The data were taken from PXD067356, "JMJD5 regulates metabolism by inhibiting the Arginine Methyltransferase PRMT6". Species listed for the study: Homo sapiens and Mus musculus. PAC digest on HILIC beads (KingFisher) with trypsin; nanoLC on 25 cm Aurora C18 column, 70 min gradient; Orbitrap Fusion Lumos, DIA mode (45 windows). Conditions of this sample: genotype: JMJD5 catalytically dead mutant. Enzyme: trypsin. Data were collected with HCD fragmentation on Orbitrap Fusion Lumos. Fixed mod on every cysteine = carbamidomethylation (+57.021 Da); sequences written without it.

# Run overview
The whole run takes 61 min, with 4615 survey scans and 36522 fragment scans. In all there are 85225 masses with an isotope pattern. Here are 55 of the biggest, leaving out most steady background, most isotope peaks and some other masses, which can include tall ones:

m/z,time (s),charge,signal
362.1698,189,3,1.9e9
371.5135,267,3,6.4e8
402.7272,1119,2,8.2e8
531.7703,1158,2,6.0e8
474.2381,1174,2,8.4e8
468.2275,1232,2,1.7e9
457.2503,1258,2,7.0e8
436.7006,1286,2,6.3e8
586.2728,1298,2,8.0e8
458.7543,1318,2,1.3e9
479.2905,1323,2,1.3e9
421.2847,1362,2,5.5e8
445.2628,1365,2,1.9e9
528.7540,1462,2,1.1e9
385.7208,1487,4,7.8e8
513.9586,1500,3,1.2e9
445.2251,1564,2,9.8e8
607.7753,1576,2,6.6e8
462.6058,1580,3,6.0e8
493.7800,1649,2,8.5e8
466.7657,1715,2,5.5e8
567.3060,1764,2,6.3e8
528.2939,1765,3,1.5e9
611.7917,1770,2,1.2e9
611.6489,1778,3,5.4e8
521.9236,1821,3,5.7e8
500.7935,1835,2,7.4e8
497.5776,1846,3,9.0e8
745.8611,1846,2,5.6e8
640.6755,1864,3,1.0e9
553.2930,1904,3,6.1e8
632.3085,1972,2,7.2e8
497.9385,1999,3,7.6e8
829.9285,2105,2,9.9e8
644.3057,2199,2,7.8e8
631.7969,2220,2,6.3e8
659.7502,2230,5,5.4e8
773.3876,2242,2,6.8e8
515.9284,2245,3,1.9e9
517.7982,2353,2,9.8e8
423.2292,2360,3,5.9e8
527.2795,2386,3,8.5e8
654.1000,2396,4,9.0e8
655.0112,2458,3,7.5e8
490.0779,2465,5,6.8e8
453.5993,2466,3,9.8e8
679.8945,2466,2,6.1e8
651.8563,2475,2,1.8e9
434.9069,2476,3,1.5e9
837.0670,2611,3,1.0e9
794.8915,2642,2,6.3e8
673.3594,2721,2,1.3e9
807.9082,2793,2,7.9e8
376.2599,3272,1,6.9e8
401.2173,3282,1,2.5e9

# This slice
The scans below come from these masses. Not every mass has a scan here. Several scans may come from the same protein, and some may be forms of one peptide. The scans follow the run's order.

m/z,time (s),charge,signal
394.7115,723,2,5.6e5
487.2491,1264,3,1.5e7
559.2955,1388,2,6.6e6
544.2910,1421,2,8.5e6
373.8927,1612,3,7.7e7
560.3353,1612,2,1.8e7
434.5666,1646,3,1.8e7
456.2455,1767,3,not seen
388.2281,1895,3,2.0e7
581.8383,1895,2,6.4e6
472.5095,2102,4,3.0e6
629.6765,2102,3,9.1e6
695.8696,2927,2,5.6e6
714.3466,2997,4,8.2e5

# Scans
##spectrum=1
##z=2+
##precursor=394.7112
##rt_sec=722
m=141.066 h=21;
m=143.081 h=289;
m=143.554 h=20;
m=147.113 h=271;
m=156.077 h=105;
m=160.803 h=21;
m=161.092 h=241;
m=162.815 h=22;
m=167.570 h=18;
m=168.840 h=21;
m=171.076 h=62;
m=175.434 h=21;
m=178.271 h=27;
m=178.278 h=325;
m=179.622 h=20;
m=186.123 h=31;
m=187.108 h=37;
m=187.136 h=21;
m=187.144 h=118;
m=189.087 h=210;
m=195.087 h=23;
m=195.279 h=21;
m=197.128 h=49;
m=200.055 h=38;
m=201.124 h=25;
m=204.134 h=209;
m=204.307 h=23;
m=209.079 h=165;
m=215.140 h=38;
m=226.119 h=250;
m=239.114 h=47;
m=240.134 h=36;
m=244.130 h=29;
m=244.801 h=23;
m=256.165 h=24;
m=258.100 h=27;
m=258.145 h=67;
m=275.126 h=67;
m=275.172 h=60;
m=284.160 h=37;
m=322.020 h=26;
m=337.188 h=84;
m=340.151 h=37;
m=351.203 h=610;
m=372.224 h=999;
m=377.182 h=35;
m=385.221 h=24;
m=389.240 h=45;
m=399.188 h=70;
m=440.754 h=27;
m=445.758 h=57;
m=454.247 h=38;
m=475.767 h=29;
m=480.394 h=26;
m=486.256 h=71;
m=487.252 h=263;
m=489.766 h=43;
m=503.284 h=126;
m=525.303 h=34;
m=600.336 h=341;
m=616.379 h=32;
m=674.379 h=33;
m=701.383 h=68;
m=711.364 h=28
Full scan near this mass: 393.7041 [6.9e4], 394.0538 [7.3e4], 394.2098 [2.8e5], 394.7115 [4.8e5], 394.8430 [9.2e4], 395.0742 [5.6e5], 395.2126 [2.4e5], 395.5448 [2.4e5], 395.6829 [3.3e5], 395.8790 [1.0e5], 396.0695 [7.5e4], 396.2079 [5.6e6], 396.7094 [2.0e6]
Proposed peptide: STLDPQK
Probability: 99%
Protein: Protein FAM91A1 (FAM91A1, Q658Y4)
Fragment ions: y1 at 147.11, a2 at 161.09, b2-H2O at 171.08, internal-TL-CO at 187.14, b2 at 189.09, internal-TL-H2O at 197.13, internal-TL at 215.14, internal-PQ at 226.12, y4²⁺ at 244.13, y2-NH3 at 258.15, y2 at 275.17, b3-H2O at 284.16, y3 at 372.22, b4-H2O at 399.19, y4 at 487.25, y5 at 600.34, y6 at 701.38

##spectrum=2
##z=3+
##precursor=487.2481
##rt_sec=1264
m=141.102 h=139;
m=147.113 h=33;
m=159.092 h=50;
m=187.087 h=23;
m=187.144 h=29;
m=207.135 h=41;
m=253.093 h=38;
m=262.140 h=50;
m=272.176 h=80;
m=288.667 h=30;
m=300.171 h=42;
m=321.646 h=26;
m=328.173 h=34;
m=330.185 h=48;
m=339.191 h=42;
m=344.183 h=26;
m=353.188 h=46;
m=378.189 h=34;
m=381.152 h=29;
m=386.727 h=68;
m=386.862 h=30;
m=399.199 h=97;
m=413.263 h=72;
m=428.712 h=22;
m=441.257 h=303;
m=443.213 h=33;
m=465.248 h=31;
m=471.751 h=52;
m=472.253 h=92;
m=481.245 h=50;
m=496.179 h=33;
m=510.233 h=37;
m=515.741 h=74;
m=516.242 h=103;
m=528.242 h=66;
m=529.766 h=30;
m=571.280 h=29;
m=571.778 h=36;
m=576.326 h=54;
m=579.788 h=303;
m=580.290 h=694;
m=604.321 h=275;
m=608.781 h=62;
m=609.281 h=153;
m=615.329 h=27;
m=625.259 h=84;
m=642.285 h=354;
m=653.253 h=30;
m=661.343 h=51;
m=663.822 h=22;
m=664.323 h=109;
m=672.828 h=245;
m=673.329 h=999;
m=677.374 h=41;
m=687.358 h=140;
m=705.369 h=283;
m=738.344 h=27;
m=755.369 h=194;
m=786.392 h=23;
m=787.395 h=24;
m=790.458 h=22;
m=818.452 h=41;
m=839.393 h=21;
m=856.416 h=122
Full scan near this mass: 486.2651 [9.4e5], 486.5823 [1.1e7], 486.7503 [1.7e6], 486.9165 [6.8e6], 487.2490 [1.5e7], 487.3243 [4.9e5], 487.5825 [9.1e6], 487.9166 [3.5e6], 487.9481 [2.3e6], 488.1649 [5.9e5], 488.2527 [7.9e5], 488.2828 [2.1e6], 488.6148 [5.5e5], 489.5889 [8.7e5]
Proposed peptide: NRGIYTLNEHDK
Probability: 99%
Protein: Protein FAM83B (FAM83B, Q5T0W9)
Fragment ions: y1 at 147.11, y2 at 262.14, y5²⁺ at 321.65, b3 at 328.17, b6-H2O²⁺ at 344.18, b6²⁺ at 353.19, y6²⁺ at 378.19, internal-NEH at 381.15, y3 at 399.20, a4 at 413.26, y7²⁺ at 428.71, b4 at 441.26, parent-H2O³⁺ at 481.25, internal-NEHD at 496.18, y4-H2O at 510.23, y4 at 528.24, a5 at 576.33, b5 at 604.32, y5-NH3 at 625.26, y5 at 642.29, a6 at 677.37, b6-H2O at 687.36, b6 at 705.37, y6-NH3 at 738.34, y6 at 755.37, a7 at 790.46, b7 at 818.45, y7-NH3 at 839.39, y7 at 856.42

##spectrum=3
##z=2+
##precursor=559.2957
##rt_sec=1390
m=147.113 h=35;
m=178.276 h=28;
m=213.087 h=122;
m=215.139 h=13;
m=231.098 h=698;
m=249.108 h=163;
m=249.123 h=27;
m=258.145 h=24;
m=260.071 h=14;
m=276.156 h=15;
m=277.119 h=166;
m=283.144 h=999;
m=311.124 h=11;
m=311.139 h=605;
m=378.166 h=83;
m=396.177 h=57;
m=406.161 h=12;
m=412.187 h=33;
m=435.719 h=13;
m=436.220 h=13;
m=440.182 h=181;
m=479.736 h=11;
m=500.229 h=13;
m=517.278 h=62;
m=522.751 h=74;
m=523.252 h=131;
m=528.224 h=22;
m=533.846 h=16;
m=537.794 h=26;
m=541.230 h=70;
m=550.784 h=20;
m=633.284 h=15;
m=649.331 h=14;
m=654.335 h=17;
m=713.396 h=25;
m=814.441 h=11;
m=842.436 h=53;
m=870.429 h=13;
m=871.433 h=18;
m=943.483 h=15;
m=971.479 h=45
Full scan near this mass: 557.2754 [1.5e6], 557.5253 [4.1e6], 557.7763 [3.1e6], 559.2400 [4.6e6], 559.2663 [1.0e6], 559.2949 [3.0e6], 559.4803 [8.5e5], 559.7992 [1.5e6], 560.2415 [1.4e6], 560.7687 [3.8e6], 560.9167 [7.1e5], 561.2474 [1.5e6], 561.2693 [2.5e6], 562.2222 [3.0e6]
Proposed peptide: NITVREEEK
Probability: 35%
Protein: U5 small nuclear ribonucleoprotein 200 kDa helicase (SNRNP200, O75643), if the peptide is right
Fragment ions: y1 at 147.11, y2-H2O at 258.15, y2 at 276.16, parent-NH3²⁺ at 550.78, b6 at 713.40, a7 at 814.44, b7 at 842.44, a8 at 943.48, b8 at 971.48

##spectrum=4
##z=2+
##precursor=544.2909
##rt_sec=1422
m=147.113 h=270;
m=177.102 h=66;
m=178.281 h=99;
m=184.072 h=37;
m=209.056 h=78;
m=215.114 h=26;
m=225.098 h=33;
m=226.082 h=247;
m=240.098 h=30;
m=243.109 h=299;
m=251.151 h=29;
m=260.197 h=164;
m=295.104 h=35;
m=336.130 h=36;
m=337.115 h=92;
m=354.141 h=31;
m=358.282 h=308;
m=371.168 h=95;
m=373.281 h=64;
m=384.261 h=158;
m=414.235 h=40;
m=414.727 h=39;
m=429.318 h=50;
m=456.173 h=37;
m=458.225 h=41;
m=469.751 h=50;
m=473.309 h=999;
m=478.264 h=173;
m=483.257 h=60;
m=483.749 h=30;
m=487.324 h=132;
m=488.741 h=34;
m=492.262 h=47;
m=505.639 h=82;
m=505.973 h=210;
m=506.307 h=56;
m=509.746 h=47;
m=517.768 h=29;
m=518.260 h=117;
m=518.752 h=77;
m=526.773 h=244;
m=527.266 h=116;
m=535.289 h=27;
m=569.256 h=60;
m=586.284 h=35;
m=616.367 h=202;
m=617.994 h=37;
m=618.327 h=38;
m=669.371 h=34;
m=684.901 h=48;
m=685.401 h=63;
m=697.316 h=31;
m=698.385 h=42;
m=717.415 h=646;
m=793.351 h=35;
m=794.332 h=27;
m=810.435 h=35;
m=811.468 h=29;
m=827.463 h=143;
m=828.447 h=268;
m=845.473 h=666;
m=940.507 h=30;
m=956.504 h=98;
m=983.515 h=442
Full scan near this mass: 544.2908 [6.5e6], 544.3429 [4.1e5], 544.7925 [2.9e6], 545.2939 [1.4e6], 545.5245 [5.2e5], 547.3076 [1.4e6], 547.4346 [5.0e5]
Proposed peptide: NQQTENLLK
Probability: 99%
Protein: Protein FAM83B (FAM83B, Q5T0W9)
Fragment ions: y1 at 147.11, a2 at 215.11, b2-H2O at 225.10, b2-NH3 at 226.08, b2 at 243.11, y2 at 260.20, b3-NH3 at 354.14, b3 at 371.17, y3 at 373.28, y7-H2O²⁺ at 414.24, y7-NH3²⁺ at 414.73, internal-TENL at 458.23, y8-H2O²⁺ at 478.26, y4 at 487.32, parent-H2O²⁺ at 535.29, y5 at 616.37, y6 at 717.42, y7-H2O at 827.46, y7-NH3 at 828.45, y7 at 845.47, y8-NH3 at 956.50

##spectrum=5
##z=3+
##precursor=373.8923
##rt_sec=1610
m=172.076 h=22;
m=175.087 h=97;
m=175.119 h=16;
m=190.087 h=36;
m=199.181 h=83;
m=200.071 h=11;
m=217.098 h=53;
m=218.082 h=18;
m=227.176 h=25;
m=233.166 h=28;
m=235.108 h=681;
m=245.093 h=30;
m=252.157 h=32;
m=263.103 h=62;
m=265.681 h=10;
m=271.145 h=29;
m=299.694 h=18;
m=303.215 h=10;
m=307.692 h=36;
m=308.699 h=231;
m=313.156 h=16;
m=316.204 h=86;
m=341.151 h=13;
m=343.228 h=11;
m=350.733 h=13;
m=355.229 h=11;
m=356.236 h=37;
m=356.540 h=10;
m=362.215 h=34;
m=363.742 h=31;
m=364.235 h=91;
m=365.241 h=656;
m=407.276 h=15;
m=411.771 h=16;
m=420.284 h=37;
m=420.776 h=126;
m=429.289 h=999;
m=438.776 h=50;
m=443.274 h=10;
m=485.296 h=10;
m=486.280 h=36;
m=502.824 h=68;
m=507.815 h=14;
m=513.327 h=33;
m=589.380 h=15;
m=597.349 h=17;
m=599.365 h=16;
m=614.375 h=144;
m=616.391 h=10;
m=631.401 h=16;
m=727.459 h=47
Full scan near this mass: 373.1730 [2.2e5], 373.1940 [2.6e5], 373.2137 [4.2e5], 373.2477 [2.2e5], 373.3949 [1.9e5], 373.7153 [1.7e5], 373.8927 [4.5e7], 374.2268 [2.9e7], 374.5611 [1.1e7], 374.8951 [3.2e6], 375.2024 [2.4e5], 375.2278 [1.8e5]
Proposed peptide: DFLLTARRK
Probability: 99%
Protein: Large ribosomal subunit protein eL38 (RPL38, P63173)
Fragment ions: internal-LL-CO at 199.18, internal-LL at 227.18, a2 at 235.11, b2-H2O at 245.09, b2 at 263.10, y4²⁺ at 265.68, y2 at 303.22, y5-NH3²⁺ at 307.69, y5²⁺ at 316.20, y6-H2O²⁺ at 363.74, y6-NH3²⁺ at 364.24, y7-H2O²⁺ at 420.28, y7-NH3²⁺ at 420.78, y7²⁺ at 429.29, internal-TARR at 485.30, y8²⁺ at 502.82, y4-NH3 at 513.33, y5-NH3 at 614.38, y5 at 631.40, y6-NH3 at 727.46

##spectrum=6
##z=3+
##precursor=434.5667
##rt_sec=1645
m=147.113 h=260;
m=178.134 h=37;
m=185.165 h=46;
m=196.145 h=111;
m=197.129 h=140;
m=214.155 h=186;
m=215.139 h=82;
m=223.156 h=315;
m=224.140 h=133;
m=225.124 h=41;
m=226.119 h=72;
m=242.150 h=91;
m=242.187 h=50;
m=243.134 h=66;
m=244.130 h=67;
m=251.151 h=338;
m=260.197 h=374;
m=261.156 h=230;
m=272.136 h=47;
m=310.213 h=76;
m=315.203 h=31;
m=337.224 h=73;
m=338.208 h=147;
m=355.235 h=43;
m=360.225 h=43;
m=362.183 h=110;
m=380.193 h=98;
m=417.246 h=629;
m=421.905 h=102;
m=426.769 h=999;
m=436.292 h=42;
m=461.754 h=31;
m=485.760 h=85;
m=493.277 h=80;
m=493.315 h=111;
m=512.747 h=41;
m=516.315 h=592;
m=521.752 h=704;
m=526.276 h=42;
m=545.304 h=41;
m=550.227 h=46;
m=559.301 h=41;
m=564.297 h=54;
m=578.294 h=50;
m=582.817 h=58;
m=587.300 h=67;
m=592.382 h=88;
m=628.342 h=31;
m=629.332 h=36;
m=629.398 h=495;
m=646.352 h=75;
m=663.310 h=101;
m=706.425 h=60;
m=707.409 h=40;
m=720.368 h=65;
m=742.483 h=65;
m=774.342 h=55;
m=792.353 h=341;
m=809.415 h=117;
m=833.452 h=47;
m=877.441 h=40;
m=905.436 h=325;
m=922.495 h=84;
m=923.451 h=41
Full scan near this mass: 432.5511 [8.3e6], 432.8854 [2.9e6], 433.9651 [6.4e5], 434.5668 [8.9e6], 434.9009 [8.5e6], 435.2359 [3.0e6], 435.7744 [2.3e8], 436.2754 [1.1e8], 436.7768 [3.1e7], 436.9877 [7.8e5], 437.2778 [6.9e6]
Proposed peptide: HLELYDRDLK
Probability: 98%
Protein: U3 small nucleolar RNA-associated protein 15 homolog (UTP15, Q8TED0)
Fragment ions: y1 at 147.11, a2 at 223.16, y2-H2O at 242.19, b2 at 251.15, y2 at 260.20, b3-H2O at 362.18, b3 at 380.19, y7²⁺ at 461.75, b4 at 493.28, b8-H2O²⁺ at 512.75, b8²⁺ at 521.75, y8²⁺ at 526.28, internal-YDRD at 550.23, b9²⁺ at 578.29, y9²⁺ at 582.82, y5-H2O at 628.34, y5-NH3 at 629.33, y5 at 646.35, y6 at 809.42, y7 at 922.50

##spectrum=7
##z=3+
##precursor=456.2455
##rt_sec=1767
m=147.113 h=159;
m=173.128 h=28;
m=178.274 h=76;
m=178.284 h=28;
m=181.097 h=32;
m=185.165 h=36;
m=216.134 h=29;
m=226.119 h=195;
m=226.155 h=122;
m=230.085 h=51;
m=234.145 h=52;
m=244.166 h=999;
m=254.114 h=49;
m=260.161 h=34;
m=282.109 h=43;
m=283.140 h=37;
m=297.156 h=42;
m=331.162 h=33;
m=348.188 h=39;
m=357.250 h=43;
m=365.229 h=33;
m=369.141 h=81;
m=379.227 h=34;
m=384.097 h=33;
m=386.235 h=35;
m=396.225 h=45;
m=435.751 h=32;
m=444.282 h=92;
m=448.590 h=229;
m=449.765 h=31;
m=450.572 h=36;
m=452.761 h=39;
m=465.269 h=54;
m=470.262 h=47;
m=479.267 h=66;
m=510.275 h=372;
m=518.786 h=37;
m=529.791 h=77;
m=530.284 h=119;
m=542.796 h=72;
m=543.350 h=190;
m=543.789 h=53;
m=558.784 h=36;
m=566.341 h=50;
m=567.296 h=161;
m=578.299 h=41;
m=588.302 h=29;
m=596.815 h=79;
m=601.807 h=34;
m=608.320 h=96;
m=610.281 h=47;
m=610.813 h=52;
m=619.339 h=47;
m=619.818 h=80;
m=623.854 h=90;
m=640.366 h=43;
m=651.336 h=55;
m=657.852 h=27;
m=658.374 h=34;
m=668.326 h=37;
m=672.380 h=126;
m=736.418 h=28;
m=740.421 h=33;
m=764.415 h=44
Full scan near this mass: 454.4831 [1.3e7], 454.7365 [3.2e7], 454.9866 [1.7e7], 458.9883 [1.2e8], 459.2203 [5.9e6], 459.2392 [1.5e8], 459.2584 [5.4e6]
Proposed peptide: RRSFPLFDNSK
Probability: 85%
Protein: Protein FAM83B (FAM83B, Q5T0W9)
Fragment ions: y1 at 147.11, y2-H2O at 216.13, y2 at 234.15, y3-NH3 at 331.16, y3 at 348.19, b6²⁺ at 379.23, parent-NH3³⁺ at 450.57, b7²⁺ at 452.76, b8²⁺ at 510.28, b4-NH3 at 530.28, b9-NH3²⁺ at 558.78, b9²⁺ at 567.30, y10-H2O²⁺ at 596.82, b10-H2O²⁺ at 601.81, y5 at 610.28, b10²⁺ at 610.81, b6-NH3 at 740.42

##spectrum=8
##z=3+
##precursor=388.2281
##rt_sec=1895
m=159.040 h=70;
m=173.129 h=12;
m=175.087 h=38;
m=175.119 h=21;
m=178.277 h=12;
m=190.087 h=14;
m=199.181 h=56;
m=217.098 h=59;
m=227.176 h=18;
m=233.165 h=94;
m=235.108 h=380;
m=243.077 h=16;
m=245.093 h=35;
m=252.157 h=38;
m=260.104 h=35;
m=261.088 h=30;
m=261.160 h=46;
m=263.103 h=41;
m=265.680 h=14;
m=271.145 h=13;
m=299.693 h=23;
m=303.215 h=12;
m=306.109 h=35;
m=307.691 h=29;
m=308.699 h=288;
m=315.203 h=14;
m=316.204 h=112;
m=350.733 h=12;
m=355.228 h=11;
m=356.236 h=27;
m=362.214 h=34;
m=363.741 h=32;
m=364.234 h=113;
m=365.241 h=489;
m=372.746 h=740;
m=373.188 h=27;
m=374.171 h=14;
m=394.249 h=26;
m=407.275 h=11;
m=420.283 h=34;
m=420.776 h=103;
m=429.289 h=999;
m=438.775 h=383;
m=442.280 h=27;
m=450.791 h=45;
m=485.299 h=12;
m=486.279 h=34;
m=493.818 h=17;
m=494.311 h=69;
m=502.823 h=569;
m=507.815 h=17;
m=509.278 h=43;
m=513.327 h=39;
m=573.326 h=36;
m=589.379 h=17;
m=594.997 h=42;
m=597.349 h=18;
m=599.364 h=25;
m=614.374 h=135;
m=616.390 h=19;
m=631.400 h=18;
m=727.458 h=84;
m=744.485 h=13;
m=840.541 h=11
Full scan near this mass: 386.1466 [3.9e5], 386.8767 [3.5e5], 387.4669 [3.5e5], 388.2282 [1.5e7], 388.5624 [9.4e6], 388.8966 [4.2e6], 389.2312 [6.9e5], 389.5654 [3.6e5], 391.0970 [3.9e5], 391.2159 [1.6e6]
Relative to scan 5, this peptide measures about 43.01 Da heavier. Shared peaks include that scan's y2, y4²⁺, y5, y5²⁺, y7²⁺ and y8²⁺. Shifted by that mass: that scan's b2 to 306.11.
Proposed peptide: [Carbamyl]-DFLLTARRK
Probability: 90%
Protein: Large ribosomal subunit protein eL38 (RPL38, P63173)
Fragment ions: b1 at 159.04, internal-LL-CO at 199.18, internal-LL at 227.18, internal-FL-CO at 233.17, internal-FL at 261.16, y4²⁺ at 265.68, y2 at 303.22, b2 at 306.11, y5-NH3²⁺ at 307.69, y5²⁺ at 316.20, y6-H2O²⁺ at 363.74, y6-NH3²⁺ at 364.23, y6²⁺ at 372.75, y7-H2O²⁺ at 420.28, y7-NH3²⁺ at 420.78, y7²⁺ at 429.29, internal-LTAR at 442.28, y8-H2O²⁺ at 493.82, y8-NH3²⁺ at 494.31, y8²⁺ at 502.82, y4-NH3 at 513.33, y5-NH3 at 614.37, y5 at 631.40, y6-NH3 at 727.46, y6 at 744.49, y7-NH3 at 840.54

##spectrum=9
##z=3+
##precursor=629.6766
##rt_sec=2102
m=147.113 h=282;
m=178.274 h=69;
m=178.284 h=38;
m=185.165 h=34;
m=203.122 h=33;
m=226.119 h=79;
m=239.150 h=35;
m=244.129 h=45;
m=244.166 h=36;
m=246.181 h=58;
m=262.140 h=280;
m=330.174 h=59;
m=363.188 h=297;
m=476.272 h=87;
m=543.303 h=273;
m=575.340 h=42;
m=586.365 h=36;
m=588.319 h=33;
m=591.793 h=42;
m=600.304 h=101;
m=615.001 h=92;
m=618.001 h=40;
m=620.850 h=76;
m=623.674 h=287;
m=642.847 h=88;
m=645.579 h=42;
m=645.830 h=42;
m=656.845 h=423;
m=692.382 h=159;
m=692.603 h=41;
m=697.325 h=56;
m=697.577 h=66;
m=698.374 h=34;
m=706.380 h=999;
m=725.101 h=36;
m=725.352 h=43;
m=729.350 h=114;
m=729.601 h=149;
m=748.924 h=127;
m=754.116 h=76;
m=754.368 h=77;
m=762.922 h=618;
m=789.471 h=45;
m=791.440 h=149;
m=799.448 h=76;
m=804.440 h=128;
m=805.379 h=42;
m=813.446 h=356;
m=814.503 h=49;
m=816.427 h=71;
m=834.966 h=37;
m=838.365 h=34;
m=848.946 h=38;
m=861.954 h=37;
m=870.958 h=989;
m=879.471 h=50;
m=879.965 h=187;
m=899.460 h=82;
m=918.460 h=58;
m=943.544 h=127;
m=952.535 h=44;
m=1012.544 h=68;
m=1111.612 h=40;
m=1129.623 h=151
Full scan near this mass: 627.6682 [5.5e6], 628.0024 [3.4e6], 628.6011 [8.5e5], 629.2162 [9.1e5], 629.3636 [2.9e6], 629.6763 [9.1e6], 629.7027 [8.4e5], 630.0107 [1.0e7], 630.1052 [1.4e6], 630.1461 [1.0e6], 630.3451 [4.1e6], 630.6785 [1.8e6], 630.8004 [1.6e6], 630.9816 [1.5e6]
Proposed peptide: VRCSRYLYTLVITDK
Probability: 99%
Protein: Large ribosomal subunit protein eL38 (RPL38, P63173)
Fragment ions: y1 at 147.11, b2-NH3 at 239.15, y2-H2O at 244.13, y2 at 262.14, b5²⁺ at 330.17, y3 at 363.19, y4 at 476.27, y5 at 575.34, b9-NH3²⁺ at 591.79, b9²⁺ at 600.30, parent-H2O³⁺ at 623.67, b10²⁺ at 656.85, b11²⁺ at 706.38, b12²⁺ at 762.92, y7 at 789.47, b13-H2O²⁺ at 804.44, b6-NH3 at 805.38, b13²⁺ at 813.45, y13²⁺ at 816.43, b14-H2O²⁺ at 861.95, b14²⁺ at 870.96, b7-NH3 at 918.46, y8 at 952.54

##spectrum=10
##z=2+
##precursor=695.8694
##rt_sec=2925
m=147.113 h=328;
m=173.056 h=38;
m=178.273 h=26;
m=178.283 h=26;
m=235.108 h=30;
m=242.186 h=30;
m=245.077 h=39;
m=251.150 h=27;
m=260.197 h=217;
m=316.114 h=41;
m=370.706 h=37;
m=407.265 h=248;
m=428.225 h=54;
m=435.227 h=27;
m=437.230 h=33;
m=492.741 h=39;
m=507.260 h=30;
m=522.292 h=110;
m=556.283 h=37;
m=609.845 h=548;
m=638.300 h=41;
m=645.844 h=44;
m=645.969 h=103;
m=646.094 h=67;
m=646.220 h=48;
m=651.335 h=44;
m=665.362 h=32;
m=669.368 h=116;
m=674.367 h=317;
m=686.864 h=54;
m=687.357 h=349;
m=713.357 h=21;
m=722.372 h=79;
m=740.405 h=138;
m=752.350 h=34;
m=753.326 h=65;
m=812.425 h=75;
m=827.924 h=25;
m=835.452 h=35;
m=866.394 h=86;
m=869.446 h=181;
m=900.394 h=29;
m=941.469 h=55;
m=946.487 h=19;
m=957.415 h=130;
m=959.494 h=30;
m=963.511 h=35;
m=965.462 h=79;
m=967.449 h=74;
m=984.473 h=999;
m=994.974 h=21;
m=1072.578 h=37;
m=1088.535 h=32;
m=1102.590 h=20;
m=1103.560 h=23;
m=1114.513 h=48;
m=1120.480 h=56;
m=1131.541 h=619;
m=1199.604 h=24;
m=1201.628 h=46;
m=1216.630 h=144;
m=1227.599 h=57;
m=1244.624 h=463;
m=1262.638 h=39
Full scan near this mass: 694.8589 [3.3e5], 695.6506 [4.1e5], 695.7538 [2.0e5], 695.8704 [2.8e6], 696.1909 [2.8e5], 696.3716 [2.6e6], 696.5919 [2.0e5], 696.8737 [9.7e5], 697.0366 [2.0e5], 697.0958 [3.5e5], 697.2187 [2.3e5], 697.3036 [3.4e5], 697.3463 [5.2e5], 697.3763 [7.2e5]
Proposed peptide: [Carbamyl]-EVRQLAEDFLK
Probability: 85%
Protein: Probable ATP-dependent RNA helicase DDX5 (DDX5, P17844)
Fragment ions: y1 at 147.11, b1 at 173.06, y2-H2O at 242.19, internal-ED at 245.08, y2 at 260.20, internal-AED at 316.11, b6²⁺ at 370.71, y3 at 407.27, b3 at 428.23, b7²⁺ at 435.23, b8²⁺ at 492.74, y4 at 522.29, b4 at 556.28, y10²⁺ at 609.85, y5 at 651.34, b5 at 669.37, parent-H2O²⁺ at 686.86, parent-NH3²⁺ at 687.36, y6 at 722.37, b6 at 740.41, y7 at 835.45, b7 at 869.45, y8-NH3 at 946.49, y8 at 963.51, b8-NH3 at 967.45, b8 at 984.47, y9-NH3 at 1102.59, b9-NH3 at 1114.51, b9 at 1131.54, a10 at 1216.63, b10-NH3 at 1227.60, b10 at 1244.62

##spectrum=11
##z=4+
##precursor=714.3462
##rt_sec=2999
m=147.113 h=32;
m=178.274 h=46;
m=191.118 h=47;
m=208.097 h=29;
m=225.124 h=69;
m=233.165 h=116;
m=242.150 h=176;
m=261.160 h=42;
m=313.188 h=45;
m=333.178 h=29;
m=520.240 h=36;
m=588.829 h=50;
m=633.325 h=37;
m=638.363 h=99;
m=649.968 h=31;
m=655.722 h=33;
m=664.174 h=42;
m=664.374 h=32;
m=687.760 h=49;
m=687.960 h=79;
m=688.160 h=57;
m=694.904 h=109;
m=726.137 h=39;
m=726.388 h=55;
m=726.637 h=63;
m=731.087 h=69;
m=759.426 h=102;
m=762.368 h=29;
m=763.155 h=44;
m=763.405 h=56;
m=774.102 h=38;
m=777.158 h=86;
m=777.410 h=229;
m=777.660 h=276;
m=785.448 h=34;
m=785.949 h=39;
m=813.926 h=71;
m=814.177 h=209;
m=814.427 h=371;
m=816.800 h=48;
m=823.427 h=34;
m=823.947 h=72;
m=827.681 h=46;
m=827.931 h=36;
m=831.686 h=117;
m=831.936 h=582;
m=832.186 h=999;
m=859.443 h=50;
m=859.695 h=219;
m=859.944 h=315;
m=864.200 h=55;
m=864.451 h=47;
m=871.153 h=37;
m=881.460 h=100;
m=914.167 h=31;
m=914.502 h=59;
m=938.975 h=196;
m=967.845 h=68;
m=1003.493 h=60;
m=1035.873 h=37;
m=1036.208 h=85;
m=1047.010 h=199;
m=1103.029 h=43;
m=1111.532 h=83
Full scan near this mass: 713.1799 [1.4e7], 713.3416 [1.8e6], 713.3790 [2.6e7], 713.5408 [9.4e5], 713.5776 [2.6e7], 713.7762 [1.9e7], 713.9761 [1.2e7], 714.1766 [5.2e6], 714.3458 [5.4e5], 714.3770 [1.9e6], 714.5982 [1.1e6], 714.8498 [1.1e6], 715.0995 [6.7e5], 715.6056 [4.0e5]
Proposed peptide: FLGSDLESEDDEELVEAFLRRQEK
Probability: 99%
Protein: Coiled-coil domain-containing protein 8 (CCDC8, Q9H0W5)
Fragment ions: y1 at 147.11, a2 at 233.17, b2 at 261.16, b5 at 520.24, y9²⁺ at 588.83, b6 at 633.33, y10²⁺ at 638.36, y11²⁺ at 694.90, y12²⁺ at 759.43, b7 at 762.37, y13²⁺ at 823.95, y14²⁺ at 881.46, y15²⁺ at 938.98, y16²⁺ at 1003.49, y17²⁺ at 1047.01, y18-NH3²⁺ at 1103.03, y18²⁺ at 1111.53

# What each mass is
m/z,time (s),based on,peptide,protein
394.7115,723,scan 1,STLDPQK,FAM91A1
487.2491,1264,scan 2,NRGIYTLNEHDK,FAM83B
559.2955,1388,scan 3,NITVREEEK (only a guess),"SNRNP200, if the peptide is right"
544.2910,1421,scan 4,NQQTENLLK,FAM83B
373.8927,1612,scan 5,DFLLTARRK,RPL38
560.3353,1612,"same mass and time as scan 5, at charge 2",DFLLTARRK,RPL38
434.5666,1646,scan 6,HLELYDRDLK,UTP15
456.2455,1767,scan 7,RRSFPLFDNSK,FAM83B
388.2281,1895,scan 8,[Carbamyl]-DFLLTARRK,RPL38
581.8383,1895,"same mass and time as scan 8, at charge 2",[Carbamyl]-DFLLTARRK,RPL38
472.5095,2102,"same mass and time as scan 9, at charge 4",VRCSRYLYTLVITDK,RPL38
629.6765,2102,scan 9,VRCSRYLYTLVITDK,RPL38
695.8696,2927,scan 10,[Carbamyl]-EVRQLAEDFLK,DDX5
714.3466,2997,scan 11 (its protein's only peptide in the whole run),FLGSDLESEDDEELVEAFLRRQEK,CCDC8 (rests on one peptide)

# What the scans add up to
- Scans 2, 4 and 7: 3 peptides of Protein FAM83B (FAM83B, Q5T0W9). These scans cover residues 339-350 and 653-672 of its 1011 residues.
- Scans 5, 8 and 9: 2 peptides of Large ribosomal subunit protein eL38 (RPL38, P63173). These scans cover residues 10-18 and 36-50 of its 70 residues.